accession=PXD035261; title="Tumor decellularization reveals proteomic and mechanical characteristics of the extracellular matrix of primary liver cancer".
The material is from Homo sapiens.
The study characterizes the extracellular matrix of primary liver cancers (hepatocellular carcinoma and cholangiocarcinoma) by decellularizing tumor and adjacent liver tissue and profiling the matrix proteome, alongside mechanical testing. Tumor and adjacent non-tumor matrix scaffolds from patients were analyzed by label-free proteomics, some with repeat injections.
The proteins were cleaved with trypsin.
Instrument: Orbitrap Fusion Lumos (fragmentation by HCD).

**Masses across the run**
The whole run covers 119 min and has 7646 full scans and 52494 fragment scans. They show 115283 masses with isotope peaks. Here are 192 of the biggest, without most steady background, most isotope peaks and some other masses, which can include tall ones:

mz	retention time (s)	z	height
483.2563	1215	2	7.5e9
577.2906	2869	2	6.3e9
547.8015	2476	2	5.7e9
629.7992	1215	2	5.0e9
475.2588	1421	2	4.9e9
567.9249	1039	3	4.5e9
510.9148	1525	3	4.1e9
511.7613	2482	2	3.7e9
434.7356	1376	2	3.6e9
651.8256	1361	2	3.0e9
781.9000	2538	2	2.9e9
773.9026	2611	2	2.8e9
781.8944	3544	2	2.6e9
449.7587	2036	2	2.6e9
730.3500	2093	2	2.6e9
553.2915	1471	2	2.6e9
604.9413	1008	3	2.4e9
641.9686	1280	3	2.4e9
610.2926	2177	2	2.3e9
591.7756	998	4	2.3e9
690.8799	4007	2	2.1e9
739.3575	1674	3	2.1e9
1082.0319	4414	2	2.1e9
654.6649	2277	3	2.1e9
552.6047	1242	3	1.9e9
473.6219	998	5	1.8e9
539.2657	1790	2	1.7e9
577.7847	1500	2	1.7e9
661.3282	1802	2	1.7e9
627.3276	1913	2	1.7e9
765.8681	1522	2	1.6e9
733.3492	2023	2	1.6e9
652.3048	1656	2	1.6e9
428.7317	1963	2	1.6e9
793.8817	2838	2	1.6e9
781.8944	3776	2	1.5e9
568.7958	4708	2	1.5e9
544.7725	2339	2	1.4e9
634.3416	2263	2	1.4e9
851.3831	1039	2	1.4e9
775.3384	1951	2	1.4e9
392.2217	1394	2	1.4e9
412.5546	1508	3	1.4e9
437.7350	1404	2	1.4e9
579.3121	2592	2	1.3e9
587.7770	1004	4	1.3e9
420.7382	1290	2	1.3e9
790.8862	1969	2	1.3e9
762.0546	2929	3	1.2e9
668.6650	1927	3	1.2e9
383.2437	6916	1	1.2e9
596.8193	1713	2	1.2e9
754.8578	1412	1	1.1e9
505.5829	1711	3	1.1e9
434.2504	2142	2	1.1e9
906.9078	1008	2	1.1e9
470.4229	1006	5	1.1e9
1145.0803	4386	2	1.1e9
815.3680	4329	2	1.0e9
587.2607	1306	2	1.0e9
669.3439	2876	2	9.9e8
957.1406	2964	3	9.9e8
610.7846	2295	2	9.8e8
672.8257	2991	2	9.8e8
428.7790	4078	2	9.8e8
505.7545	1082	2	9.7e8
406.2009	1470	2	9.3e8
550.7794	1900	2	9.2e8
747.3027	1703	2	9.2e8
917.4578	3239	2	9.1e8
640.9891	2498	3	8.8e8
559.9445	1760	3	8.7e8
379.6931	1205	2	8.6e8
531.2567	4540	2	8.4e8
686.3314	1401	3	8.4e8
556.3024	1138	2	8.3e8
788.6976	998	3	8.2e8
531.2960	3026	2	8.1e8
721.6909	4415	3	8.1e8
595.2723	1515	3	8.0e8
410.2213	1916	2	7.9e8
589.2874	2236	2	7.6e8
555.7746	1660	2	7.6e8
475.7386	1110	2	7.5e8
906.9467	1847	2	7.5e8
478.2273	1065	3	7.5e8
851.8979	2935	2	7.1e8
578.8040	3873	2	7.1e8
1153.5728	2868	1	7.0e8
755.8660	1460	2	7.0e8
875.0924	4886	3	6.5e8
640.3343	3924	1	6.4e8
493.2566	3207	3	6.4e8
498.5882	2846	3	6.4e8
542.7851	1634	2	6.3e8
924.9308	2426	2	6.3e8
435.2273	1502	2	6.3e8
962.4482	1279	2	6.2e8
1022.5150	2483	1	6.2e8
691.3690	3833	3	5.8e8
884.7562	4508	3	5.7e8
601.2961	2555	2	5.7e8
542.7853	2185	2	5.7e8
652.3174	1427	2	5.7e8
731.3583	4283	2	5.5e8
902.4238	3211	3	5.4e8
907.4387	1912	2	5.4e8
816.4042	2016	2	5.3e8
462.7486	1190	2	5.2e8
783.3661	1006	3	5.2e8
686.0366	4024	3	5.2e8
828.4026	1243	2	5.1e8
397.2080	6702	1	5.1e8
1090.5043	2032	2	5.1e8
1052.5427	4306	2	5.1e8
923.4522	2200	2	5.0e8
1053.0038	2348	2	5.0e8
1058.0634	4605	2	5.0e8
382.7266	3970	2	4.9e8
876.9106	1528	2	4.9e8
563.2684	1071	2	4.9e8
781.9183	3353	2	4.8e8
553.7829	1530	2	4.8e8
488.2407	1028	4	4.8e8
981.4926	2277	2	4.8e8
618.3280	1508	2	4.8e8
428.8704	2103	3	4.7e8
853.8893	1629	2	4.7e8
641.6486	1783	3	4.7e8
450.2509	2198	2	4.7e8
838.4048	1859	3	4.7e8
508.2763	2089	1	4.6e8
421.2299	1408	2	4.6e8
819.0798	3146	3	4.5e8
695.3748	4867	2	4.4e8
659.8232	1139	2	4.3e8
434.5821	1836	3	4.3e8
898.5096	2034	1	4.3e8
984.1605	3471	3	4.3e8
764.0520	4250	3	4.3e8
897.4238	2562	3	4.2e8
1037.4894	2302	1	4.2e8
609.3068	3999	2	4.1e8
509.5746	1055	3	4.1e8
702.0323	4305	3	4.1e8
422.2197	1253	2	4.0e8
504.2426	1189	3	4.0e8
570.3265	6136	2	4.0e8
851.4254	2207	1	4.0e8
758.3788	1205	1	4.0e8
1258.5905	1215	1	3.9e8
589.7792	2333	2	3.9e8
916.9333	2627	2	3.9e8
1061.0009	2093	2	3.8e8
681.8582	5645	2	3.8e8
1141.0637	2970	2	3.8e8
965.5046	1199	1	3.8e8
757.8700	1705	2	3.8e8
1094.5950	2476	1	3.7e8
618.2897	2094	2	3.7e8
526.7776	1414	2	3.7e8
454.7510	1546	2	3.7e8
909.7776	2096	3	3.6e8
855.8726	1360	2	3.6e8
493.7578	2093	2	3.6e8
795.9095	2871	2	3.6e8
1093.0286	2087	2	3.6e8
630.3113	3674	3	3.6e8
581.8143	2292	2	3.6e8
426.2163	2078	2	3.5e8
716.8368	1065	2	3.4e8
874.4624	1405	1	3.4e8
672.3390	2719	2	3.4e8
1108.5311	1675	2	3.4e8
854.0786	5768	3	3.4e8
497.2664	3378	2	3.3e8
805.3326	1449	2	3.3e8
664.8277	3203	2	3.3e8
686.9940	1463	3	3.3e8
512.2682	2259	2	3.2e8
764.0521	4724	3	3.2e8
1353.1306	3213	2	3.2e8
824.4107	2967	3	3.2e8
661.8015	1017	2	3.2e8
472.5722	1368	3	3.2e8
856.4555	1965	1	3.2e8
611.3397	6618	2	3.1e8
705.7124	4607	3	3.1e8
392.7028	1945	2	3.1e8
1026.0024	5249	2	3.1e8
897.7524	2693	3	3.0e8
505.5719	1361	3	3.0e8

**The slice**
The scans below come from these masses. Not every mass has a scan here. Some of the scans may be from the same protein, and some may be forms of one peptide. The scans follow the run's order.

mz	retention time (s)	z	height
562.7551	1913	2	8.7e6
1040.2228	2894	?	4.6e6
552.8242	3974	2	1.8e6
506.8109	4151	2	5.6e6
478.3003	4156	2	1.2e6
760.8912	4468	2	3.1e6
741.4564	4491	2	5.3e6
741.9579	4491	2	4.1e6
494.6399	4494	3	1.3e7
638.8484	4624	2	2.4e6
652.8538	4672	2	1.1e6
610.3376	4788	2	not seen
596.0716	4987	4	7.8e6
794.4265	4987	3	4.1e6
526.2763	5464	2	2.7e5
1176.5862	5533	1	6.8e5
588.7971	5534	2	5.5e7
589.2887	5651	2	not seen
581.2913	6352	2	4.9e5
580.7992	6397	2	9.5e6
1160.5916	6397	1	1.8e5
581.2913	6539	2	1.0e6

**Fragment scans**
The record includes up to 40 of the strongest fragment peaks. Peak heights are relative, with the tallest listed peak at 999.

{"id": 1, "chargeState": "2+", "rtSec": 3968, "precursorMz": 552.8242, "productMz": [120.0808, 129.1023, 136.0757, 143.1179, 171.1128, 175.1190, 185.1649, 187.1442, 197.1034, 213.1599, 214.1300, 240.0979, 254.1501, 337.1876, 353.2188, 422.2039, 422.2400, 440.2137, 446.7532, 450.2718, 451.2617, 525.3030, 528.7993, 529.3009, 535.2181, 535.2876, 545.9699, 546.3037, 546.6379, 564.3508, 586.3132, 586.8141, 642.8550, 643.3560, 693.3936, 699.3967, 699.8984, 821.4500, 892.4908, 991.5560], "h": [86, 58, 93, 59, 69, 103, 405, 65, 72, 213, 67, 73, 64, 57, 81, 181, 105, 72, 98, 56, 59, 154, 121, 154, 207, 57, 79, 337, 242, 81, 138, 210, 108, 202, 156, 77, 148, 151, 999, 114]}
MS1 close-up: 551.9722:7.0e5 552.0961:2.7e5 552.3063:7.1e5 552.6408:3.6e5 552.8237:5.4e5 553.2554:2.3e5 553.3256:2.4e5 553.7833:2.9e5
Interpreted peaks:
136.08	immonium Y
143.12	internal-VA-CO
171.11	internal-VA
175.12	y1+
185.16	a2+
213.16	b2+
446.75	y7++
451.26	y3+
564.35	y4+
693.39	y5+
821.45	y6+
892.49	y7+
991.56	y8+
Leading candidate: IVAQELLYR
Estimated confidence: 99%
From: Mesoderm-specific transcript homolog protein (MEST, Q5EB52)

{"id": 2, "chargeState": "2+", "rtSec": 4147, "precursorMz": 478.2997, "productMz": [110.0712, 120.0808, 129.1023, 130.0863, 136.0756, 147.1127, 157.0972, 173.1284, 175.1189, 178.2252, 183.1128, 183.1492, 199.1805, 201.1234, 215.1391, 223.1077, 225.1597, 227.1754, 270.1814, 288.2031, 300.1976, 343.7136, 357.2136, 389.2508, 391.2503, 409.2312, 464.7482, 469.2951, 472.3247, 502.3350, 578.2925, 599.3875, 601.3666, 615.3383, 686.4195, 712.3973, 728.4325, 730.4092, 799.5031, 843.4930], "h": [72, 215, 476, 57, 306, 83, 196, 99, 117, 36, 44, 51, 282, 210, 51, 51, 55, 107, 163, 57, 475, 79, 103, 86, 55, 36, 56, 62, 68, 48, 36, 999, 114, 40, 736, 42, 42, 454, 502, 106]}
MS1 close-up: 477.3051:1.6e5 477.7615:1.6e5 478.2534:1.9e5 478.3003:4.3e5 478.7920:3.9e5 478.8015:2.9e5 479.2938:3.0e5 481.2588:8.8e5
Interpreted peaks:
129.10	a2+
157.10	b2+
173.13	internal-LS-CO
175.12	y1+
183.11	internal-LS-H2O
199.18	internal-IL-CO
201.12	internal-LS
215.14	internal-LT
227.18	internal-IL
270.18	b3+
300.20	y5++
343.71	y6++
357.21	b4+
389.25	y3+
391.25	y7-H2O++
469.30	precursor-H2O++
502.34	y4+
599.39	y5+
686.42	y6+
799.50	y7+
Leading candidate: GVLSPILTR
Estimated confidence: 99%
From: Mesoderm-specific transcript homolog protein (MEST, Q5EB52)

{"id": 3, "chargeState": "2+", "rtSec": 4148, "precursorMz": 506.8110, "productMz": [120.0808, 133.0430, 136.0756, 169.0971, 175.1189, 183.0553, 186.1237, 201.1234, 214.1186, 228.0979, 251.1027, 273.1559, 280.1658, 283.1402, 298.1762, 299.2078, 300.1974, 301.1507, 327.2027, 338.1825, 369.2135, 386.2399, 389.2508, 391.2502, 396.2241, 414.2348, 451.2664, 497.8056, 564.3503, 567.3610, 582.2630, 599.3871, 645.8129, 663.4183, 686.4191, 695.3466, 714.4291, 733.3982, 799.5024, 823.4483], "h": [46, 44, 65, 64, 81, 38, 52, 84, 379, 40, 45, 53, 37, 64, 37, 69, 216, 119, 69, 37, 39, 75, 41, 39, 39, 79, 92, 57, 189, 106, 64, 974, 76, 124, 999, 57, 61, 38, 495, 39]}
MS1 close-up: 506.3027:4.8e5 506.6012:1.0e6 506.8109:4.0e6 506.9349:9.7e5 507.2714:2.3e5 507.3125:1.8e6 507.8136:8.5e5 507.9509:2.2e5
Against scan 2, the neutral mass is about 57.02 Da heavier. Recurring here: scan 2's y1+, y3+, y5+, y5++, y6+ and y7+. Moved by the same mass: that scan's b2+ to 214.12 (b3+ here), b3+ to 327.20 (b4+ here), b4+ to 414.23 (b5+ here).
Interpreted peaks:
175.12	y1+
186.12	a3+
201.12	internal-LS
214.12	b3+
280.17	internal-LSP-H2O
298.18	internal-LSP
299.21	a4+
300.20	y5++
327.20	b4+
386.24	a5+
389.25	y3+
391.25	y7-H2O++
396.22	b5-H2O+
414.23	b5+
497.81	precursor-H2O++
599.39	y5+
686.42	y6+
799.50	y7+
Leading candidate: GGVLSPILTR
Estimated confidence: 99%
From: Mesoderm-specific transcript homolog protein (MEST, Q5EB52)

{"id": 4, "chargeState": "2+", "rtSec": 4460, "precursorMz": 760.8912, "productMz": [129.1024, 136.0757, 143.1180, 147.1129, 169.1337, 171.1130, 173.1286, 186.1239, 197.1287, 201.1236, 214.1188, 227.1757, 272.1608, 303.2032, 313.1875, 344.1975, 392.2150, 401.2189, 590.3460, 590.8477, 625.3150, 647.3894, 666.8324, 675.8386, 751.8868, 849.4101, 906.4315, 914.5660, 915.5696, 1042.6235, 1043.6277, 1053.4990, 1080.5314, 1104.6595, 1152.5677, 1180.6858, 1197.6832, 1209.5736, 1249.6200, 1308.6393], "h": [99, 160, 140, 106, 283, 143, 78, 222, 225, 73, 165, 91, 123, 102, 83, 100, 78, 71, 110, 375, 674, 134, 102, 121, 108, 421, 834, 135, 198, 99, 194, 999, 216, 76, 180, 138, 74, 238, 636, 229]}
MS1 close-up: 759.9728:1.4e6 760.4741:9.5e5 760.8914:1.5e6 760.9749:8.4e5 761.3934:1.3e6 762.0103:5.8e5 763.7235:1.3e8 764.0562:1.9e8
Interpreted peaks:
136.08	immonium Y
143.12	a2+
169.13	internal-PV-CO
171.11	b2+
197.13	internal-PV
272.16	b3+
344.20	internal-PVF
401.22	internal-PVFG
625.32	y11++
666.83	y12-H2O++
675.84	y12++
751.89	precursor-H2O++
849.41	y7+
906.43	y8+
1053.50	y9+
1152.57	y10+
1249.62	y11+
Leading candidate: GLTPVFGPYTRPSE
Estimated confidence: 90%
From: Mesoderm-specific transcript homolog protein (MEST, Q5EB52)

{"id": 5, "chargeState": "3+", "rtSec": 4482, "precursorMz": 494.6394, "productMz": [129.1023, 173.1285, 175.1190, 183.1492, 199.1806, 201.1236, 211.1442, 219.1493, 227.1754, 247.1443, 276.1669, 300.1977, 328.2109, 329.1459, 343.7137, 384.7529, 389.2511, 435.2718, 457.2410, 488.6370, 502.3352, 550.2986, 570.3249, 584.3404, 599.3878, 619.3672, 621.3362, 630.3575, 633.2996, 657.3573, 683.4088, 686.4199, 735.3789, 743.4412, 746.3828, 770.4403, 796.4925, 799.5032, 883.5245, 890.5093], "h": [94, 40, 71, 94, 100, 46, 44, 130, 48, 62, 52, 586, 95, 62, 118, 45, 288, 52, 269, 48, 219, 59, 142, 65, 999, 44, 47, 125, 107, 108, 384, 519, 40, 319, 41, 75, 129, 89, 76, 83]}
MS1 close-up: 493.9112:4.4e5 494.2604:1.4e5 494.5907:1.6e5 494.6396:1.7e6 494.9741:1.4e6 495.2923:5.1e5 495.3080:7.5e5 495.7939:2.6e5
Relative to scan 3, this peptide measures about 469.29 Da heavier. Shared peaks include scan 3's y1+, y3+, y5+, y5++, y6+ and y7+. Moved by the same mass: that scan's b3+ to 683.41 (b7+ here), b4+ to 796.49 (b8+ here), b5+ to 883.52 (b9+ here).
Interpreted peaks:
173.13	internal-LS-CO
175.12	y1+
183.15	internal-PI-CO
199.18	a2+
201.12	internal-LS
211.14	internal-PI
227.18	b2+
276.17	y2+
300.20	y5++
329.15	internal-DGGV
343.71	y6++
389.25	y3+
488.64	precursor-H2O+++
502.34	y4+
584.34	b6+
599.39	y5+
619.37	y12-H2O++
683.41	b7+
686.42	y6+
796.49	b8+
799.50	y7+
883.52	b9+
Leading candidate: LLKDGGVLSPILTR
Estimated confidence: 99%
From: Mesoderm-specific transcript homolog protein (MEST, Q5EB52)

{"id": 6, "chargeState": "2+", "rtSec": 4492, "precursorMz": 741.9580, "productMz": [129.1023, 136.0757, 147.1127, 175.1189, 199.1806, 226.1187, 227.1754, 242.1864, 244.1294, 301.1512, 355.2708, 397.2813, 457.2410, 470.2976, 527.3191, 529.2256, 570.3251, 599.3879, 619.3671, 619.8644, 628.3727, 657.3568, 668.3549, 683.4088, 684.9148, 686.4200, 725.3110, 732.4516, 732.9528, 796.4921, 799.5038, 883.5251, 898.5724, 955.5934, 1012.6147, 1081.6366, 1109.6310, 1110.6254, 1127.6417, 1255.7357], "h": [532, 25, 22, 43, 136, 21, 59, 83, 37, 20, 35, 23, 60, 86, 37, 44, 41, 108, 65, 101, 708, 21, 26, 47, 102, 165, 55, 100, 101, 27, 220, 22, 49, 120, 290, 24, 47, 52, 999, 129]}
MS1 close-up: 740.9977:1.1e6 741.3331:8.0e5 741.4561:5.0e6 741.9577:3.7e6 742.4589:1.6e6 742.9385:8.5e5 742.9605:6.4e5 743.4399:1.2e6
Interpreted peaks:
175.12	y1+
199.18	a2+
227.18	b2+
242.19	internal-LK
244.13	internal-KD
301.15	internal-KDG
355.27	b3+
470.30	b4+
527.32	b5+
599.39	y5+
619.37	y12-H2O++
619.86	y12-NH3++
628.37	y12++
683.41	b7+
684.91	y13++
686.42	y6+
732.45	precursor-H2O++
732.95	precursor-H2O++ M+1
796.49	b8+
799.50	y7+
883.53	b9+
898.57	y8+
955.59	y9+
1012.61	y10+
1109.63	y11-H2O+
1110.63	y11-NH3+
1127.64	y11+
1255.74	y12+
Leading candidate: LLKDGGVLSPILTR as its M+1 isotope
Estimated confidence: 99%
From: Mesoderm-specific transcript homolog protein (MEST, Q5EB52)

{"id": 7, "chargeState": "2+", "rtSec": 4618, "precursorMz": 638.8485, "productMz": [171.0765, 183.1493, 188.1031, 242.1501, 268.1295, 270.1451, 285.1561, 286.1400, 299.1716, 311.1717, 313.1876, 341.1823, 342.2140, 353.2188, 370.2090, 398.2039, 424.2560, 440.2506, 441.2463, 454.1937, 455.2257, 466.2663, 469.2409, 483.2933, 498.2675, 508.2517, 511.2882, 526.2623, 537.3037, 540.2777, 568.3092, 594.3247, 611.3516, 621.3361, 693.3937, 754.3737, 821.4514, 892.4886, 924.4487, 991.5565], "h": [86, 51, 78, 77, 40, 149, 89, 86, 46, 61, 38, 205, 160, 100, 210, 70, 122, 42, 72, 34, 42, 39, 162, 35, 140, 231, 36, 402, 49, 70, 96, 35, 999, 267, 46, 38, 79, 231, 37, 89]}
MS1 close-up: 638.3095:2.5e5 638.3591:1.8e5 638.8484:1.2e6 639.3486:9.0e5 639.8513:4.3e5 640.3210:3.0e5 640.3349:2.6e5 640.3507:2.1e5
Compared with scan 1, the neutral mass is about 172.05 Da heavier. Recurring here: that scan's y5+, y6+, y7+ and y8+.
Interpreted peaks:
268.13	b3-H2O+
286.14	b3+
693.39	y5+
821.45	y6+
892.49	y7+
991.56	y8+
Leading candidate: GDIVAQELLYR
Estimated confidence: 85%
Could also be: another sequence or form 15%
From: Mesoderm-specific transcript homolog protein (MEST, Q5EB52)

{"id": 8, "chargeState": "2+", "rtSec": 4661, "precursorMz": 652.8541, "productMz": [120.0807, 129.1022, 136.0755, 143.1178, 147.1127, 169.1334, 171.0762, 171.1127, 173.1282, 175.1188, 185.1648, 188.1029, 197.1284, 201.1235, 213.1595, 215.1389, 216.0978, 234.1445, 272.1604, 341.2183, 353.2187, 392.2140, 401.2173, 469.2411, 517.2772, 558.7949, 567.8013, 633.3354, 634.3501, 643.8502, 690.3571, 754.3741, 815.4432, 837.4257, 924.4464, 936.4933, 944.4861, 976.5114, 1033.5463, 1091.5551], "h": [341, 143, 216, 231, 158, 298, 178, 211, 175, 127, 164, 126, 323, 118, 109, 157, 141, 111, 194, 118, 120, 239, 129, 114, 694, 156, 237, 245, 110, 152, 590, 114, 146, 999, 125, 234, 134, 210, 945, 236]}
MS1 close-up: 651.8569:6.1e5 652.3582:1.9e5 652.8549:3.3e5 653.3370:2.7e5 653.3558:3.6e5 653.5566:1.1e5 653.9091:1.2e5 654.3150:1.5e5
Against scan 4, the neutral mass is about 216.07 Da lighter. The peaks in common include that scan's b2+ and b3+. Moved by the same mass, divided by the ion's charge: that scan's y7+ to 633.34 (y5+ here), y8+ to 690.36 (y6+ here), y9+ to 837.43 (y7+ here), y10+ to 936.49 (y8+ here), y11++ to 517.28 (y9++ here).
Interpreted peaks:
120.08	immonium F
136.08	immonium Y
143.12	a2+
169.13	internal-PV-CO
171.11	b2+
197.13	internal-PV
215.14	internal-LT
272.16	b3+
401.22	internal-PVFG
517.28	y9++
558.79	y10-H2O++
567.80	y10++
633.34	y5+
643.85	precursor-H2O++
690.36	y6+
837.43	y7+
936.49	y8+
Leading candidate: GLTPVFGPYTRP
Estimated confidence: 99%
From: Mesoderm-specific transcript homolog protein (MEST, Q5EB52)

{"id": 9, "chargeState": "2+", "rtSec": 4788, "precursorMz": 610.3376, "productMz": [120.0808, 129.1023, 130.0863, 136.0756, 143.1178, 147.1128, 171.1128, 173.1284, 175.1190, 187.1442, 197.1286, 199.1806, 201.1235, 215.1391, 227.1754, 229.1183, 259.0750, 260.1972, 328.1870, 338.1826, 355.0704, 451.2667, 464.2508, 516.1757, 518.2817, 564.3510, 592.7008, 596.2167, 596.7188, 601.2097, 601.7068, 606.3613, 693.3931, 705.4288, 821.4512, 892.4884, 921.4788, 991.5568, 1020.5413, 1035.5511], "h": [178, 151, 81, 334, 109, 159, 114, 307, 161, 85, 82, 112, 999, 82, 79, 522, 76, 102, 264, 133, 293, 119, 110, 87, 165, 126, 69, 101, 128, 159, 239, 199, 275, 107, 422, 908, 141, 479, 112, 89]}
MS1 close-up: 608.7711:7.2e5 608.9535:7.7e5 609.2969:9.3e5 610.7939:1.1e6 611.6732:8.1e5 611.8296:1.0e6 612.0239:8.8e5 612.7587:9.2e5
Against scan 7, this peptide measures about 57.02 Da lighter. Shared peaks include that scan's y5+, y6+, y7+ and y8+. Shifted by that mass: that scan's b3+ to 229.12 (b2+ here).
Interpreted peaks:
136.08	immonium Y
143.12	internal-VA-CO
171.11	internal-VA
175.12	y1+
199.18	internal-LL-CO
201.12	a2+
227.18	internal-LL
229.12	b2+
328.19	b3+
338.18	y2+
451.27	y3+
564.35	y4+
693.39	y5+
821.45	y6+
892.49	y7+
991.56	y8+
Leading candidate: DIVAQELLYR
Estimated confidence: 99%
From: Mesoderm-specific transcript homolog protein (MEST, Q5EB52)

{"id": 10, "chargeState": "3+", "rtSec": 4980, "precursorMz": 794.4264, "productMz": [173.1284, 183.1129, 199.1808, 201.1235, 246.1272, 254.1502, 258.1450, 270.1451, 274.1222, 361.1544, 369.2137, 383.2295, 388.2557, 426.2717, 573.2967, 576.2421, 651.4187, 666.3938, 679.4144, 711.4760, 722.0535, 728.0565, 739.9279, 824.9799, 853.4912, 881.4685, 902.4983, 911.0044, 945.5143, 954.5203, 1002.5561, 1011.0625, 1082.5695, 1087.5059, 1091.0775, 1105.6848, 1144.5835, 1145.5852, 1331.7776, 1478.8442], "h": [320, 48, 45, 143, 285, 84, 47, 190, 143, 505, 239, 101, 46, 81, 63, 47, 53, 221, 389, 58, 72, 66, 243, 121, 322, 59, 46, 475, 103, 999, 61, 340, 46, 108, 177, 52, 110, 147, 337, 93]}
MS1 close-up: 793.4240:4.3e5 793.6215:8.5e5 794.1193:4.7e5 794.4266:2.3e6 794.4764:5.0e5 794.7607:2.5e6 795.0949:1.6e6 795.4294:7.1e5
Interpreted peaks:
173.13	a2+
183.11	b2-H2O+
201.12	b2+
246.13	internal-LC[Carbamidomethyl]-CO
258.15	y2-NH3+
274.12	internal-LC[Carbamidomethyl]
361.15	b3+
388.26	y3+
666.39	y11++
711.48	y6+
739.93	y12++
824.98	y14++
853.49	y15++
902.50	y16-NH3++
911.00	y16++
945.51	y17-H2O++
954.52	y17++
1002.56	y18-NH3++
1011.06	y18++
1082.57	y19-NH3++
1091.08	y19++
1105.68	y9+
1331.78	y11+
1478.84	y12+
Leading candidate: SLC[Carbamidomethyl]LSN[Deamidated]GGIFPETHRPLLLQK
Estimated confidence: 99%
From: Mesoderm-specific transcript homolog protein (MEST, Q5EB52)

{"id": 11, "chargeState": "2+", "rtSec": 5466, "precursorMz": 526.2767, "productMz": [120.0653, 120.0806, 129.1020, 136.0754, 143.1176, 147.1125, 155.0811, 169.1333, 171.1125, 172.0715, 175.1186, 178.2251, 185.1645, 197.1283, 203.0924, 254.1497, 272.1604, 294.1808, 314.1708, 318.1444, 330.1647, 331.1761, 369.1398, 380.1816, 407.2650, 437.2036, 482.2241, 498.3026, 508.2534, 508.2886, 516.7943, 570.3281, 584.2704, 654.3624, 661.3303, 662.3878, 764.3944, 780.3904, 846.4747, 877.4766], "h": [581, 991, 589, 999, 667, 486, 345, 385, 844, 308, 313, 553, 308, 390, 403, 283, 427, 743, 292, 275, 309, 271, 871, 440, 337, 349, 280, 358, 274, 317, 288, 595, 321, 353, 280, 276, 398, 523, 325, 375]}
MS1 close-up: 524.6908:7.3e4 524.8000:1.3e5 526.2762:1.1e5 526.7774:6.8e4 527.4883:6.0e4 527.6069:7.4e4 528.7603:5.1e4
Relative to scan 8, this peptide measures about 253.15 Da lighter. The peaks in common include scan 8's b2+ and b3+. Shifted by that mass: scan 8's y5+ to 380.18 (y3+ here), y6+ to 437.20 (y4+ here), y7+ to 584.27 (y5+ here).
Interpreted peaks:
120.07	y1+
120.08	immonium F
136.08	immonium Y
143.12	a2+
171.11	b2+
254.15	b3-H2O+
272.16	b3+
318.14	internal-GPY
380.18	y3+
437.20	y4+
584.27	y5+
654.36	b7-H2O+
661.33	internal-PVFGPY
780.39	y7+
Leading candidate: GLTPVFGPYT
Estimated confidence: 99%
From: Mesoderm-specific transcript homolog protein (MEST, Q5EB52)

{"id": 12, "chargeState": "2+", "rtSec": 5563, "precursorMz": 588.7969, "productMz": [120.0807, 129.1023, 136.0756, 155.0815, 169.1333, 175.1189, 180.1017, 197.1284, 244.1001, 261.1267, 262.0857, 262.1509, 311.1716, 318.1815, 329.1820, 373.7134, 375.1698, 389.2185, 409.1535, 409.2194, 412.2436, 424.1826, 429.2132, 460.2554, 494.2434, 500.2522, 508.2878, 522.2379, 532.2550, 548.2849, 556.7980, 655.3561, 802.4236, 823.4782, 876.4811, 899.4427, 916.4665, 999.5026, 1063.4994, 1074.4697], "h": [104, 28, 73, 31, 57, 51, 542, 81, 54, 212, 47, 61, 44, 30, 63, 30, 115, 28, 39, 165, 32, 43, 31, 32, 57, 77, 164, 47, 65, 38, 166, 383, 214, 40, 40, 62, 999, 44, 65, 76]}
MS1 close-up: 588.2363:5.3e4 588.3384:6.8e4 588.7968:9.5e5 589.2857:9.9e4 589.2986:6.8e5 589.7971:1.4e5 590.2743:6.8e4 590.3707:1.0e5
Interpreted peaks:
120.08	immonium F
175.12	y1+
197.13	b2-CH4SO+
261.13	b2+
262.09	internal-M[Oxidation]N
262.15	y2+
311.17	b3-CH4SO+
375.17	b3+
409.15	internal-M[Oxidation]NF
409.22	y3+
494.24	a4+
500.25	y8-CH4SO++
508.29	y4+
522.24	b4+
532.26	y8++
556.80	precursor-CH4SO++
655.36	y5+
802.42	y6+
899.44	y7-NH3+
916.47	y7+
999.50	y8-CH4SO+
1063.50	y8+
Leading candidate: LM[Oxidation]NFFVFSR
Estimated confidence: 99%
From: Mesoderm-specific transcript homolog protein (MEST, Q5EB52)

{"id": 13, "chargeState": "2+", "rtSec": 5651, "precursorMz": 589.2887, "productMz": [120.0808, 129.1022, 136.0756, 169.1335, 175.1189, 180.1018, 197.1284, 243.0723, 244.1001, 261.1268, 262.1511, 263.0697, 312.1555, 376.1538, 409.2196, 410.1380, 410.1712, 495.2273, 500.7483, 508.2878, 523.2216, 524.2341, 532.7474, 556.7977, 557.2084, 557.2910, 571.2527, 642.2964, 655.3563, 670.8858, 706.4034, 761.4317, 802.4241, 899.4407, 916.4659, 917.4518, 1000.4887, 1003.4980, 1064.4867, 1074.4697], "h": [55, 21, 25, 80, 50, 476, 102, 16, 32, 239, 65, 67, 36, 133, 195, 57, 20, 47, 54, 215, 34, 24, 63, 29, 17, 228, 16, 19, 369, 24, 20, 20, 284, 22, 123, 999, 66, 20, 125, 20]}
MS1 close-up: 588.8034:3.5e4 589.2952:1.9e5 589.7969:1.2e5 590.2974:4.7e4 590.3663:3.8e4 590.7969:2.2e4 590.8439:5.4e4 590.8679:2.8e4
Against scan 12, the neutral mass is about 0.98 Da heavier. Recurring here: scan 12's b2+, y1+, y2+, y3+, y4+, y5+ and y6+. Shifted by that mass, divided by the ion's charge: scan 12's b3+ to 376.15, b4+ to 523.22, y7+ to 917.45, y8+ to 1064.49, y8++ to 532.75.
Interpreted peaks:
120.08	immonium F
175.12	y1+
197.13	b2-CH4SO+
261.13	b2+
262.15	y2+
263.07	internal-M[Oxidation]N[Deamidated]
312.16	b3-CH4SO+
376.15	b3+
409.22	y3+
410.14	internal-M[Oxidation]N[Deamidated]F
410.17	internal-N[Deamidated]FF
495.23	a4+
500.75	y8-CH4SO++
508.29	y4+
523.22	b4+
524.23	y8-NH3++
532.75	y8++
557.21	internal-M[Oxidation]N[Deamidated]FF
557.29	precursor-CH4SO++
655.36	y5+
802.42	y6+
899.44	y7-H2O+
917.45	y7+
1000.49	y8-CH4SO+
1064.49	y8+
Leading candidate: LM[Oxidation]N[Deamidated]FFVFSR
Estimated confidence: 99%
From: Mesoderm-specific transcript homolog protein (MEST, Q5EB52)

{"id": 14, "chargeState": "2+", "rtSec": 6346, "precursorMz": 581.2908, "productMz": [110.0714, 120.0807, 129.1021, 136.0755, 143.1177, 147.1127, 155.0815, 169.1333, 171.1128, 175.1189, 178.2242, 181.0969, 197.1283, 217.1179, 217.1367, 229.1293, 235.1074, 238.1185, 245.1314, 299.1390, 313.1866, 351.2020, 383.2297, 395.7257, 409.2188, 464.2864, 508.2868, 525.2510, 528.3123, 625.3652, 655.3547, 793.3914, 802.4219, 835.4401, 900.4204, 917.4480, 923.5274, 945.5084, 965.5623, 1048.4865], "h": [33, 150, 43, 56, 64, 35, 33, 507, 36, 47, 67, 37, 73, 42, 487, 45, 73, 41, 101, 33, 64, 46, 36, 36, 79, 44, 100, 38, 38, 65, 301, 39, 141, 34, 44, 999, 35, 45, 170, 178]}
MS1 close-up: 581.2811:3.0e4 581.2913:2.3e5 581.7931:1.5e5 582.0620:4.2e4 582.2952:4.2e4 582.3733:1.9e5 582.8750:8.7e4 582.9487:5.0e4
Relative to scan 13, the neutral mass is about 16.00 Da lighter. The peaks in common include scan 13's y1+, y3+, y4+, y5+, y6+ and y7+. Moved by the same mass: scan 13's b2+ to 245.13, y8+ to 1048.49.
Interpreted peaks:
120.08	immonium F
175.12	y1+
217.14	a2+
235.11	internal-FS
245.13	b2+
409.22	y3+
508.29	y4+
655.35	y5+
802.42	y6+
917.45	y7+
1048.49	y8+
Leading candidate: LMN[Deamidated]FFVFSR
Estimated confidence: 99%
From: Mesoderm-specific transcript homolog protein (MEST, Q5EB52)

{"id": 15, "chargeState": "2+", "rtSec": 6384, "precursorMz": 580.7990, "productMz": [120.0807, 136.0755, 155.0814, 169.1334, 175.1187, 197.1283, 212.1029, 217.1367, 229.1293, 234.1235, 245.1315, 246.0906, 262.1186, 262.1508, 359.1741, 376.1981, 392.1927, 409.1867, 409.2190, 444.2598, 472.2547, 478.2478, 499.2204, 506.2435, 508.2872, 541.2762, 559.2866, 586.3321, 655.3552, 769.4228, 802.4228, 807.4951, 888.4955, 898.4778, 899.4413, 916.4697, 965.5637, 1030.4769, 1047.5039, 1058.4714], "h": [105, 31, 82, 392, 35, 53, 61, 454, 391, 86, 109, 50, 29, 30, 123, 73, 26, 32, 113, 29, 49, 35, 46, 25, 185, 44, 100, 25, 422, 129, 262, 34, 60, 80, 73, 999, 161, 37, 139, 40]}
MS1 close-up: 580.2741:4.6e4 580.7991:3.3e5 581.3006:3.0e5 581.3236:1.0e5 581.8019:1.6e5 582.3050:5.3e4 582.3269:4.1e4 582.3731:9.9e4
Compared with scan 14, this peptide measures about 0.98 Da lighter. Shared peaks include that scan's b2+, y1+, y3+, y4+, y5+ and y6+. Shifted by that mass: that scan's y7+ to 916.47, y8+ to 1047.50.
Interpreted peaks:
120.08	immonium F
175.12	y1+
217.14	a2+
234.12	internal-NF-CO
245.13	b2+
246.09	internal-MN
262.12	internal-NF
262.15	y2+
359.17	b3+
392.19	y3-NH3+
409.19	internal-NFF
409.22	y3+
478.25	a4+
506.24	b4+
508.29	y4+
541.28	internal-FFVF
655.36	y5+
802.42	y6+
899.44	b7+
916.47	y7+
1030.48	y8-NH3+
1047.50	y8+
Leading candidate: LMNFFVFSR
Estimated confidence: 99%
From: Mesoderm-specific transcript homolog protein (MEST, Q5EB52)

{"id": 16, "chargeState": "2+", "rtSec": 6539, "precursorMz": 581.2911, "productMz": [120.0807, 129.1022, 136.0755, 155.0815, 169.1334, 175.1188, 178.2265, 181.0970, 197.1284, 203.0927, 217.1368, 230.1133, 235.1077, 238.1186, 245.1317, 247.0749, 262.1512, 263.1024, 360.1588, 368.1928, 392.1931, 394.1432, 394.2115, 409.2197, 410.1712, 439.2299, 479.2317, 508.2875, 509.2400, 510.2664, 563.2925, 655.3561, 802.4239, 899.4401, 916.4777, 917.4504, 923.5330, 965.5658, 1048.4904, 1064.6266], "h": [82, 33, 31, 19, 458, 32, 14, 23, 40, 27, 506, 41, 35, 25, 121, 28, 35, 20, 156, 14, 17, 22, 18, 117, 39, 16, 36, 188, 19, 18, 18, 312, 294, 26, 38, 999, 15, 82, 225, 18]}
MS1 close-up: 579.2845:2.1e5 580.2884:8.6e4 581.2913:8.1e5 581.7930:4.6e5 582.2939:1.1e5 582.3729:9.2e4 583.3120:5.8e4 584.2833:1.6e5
Same precursor as scan 14, but 3 min later. Shared peaks include scan 14's b2+, y1+, y3+, y4+, y5+, y6+, y7+ and y8+.
Interpreted peaks:
120.08	immonium F
175.12	y1+
217.14	a2+
235.11	internal-FS
245.13	b2+
247.07	internal-MN[Deamidated]
262.15	y2+
263.10	internal-N[Deamidated]F
360.16	b3+
392.19	y3-NH3+
394.14	internal-MN[Deamidated]F
394.21	internal-FFV
409.22	y3+
410.17	internal-N[Deamidated]FF
508.29	y4+
509.24	internal-N[Deamidated]FFV
655.36	y5+
802.42	y6+
899.44	y7-H2O+
917.45	y7+
1048.49	y8+
Leading candidate: LMN[Deamidated]FFVFSR
Estimated confidence: 99%
From: Mesoderm-specific transcript homolog protein (MEST, Q5EB52)

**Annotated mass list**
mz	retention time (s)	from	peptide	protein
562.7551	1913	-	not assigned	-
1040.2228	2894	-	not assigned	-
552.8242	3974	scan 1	IVAQELLYR	MEST
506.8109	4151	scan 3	GGVLSPILTR	MEST
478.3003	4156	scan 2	GVLSPILTR	MEST
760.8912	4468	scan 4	GLTPVFGPYTRPSE	MEST
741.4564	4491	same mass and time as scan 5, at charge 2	LLKDGGVLSPILTR	MEST
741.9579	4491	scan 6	LLKDGGVLSPILTR as its M+1 isotope	MEST
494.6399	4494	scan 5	LLKDGGVLSPILTR	MEST
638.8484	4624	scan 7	GDIVAQELLYR	MEST
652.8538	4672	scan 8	GLTPVFGPYTRP	MEST
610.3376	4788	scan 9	DIVAQELLYR	MEST
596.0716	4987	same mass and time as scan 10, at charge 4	SLC[Carbamidomethyl]LSN[Deamidated]GGIFPETHRPLLLQK	MEST
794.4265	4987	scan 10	SLC[Carbamidomethyl]LSN[Deamidated]GGIFPETHRPLLLQK	MEST
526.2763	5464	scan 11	GLTPVFGPYT	MEST
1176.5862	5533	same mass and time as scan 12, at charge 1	LM[Oxidation]NFFVFSR	MEST
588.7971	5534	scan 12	LM[Oxidation]NFFVFSR	MEST
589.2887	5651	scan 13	LM[Oxidation]N[Deamidated]FFVFSR	MEST
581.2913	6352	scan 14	LMN[Deamidated]FFVFSR	MEST
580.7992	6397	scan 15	LMNFFVFSR	MEST
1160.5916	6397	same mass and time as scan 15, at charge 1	LMNFFVFSR	MEST
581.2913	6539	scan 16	LMN[Deamidated]FFVFSR	MEST

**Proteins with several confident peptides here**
- Scans 1, 2, 3, 4, 5, 6, 7, 8, 9, 10, 11, 12, 13, 14, 15 and 16: 11 peptides of Mesoderm-specific transcript homolog protein (MEST, Q5EB52). These scans cover residues 149-159 and 172-229 of its 335 residues.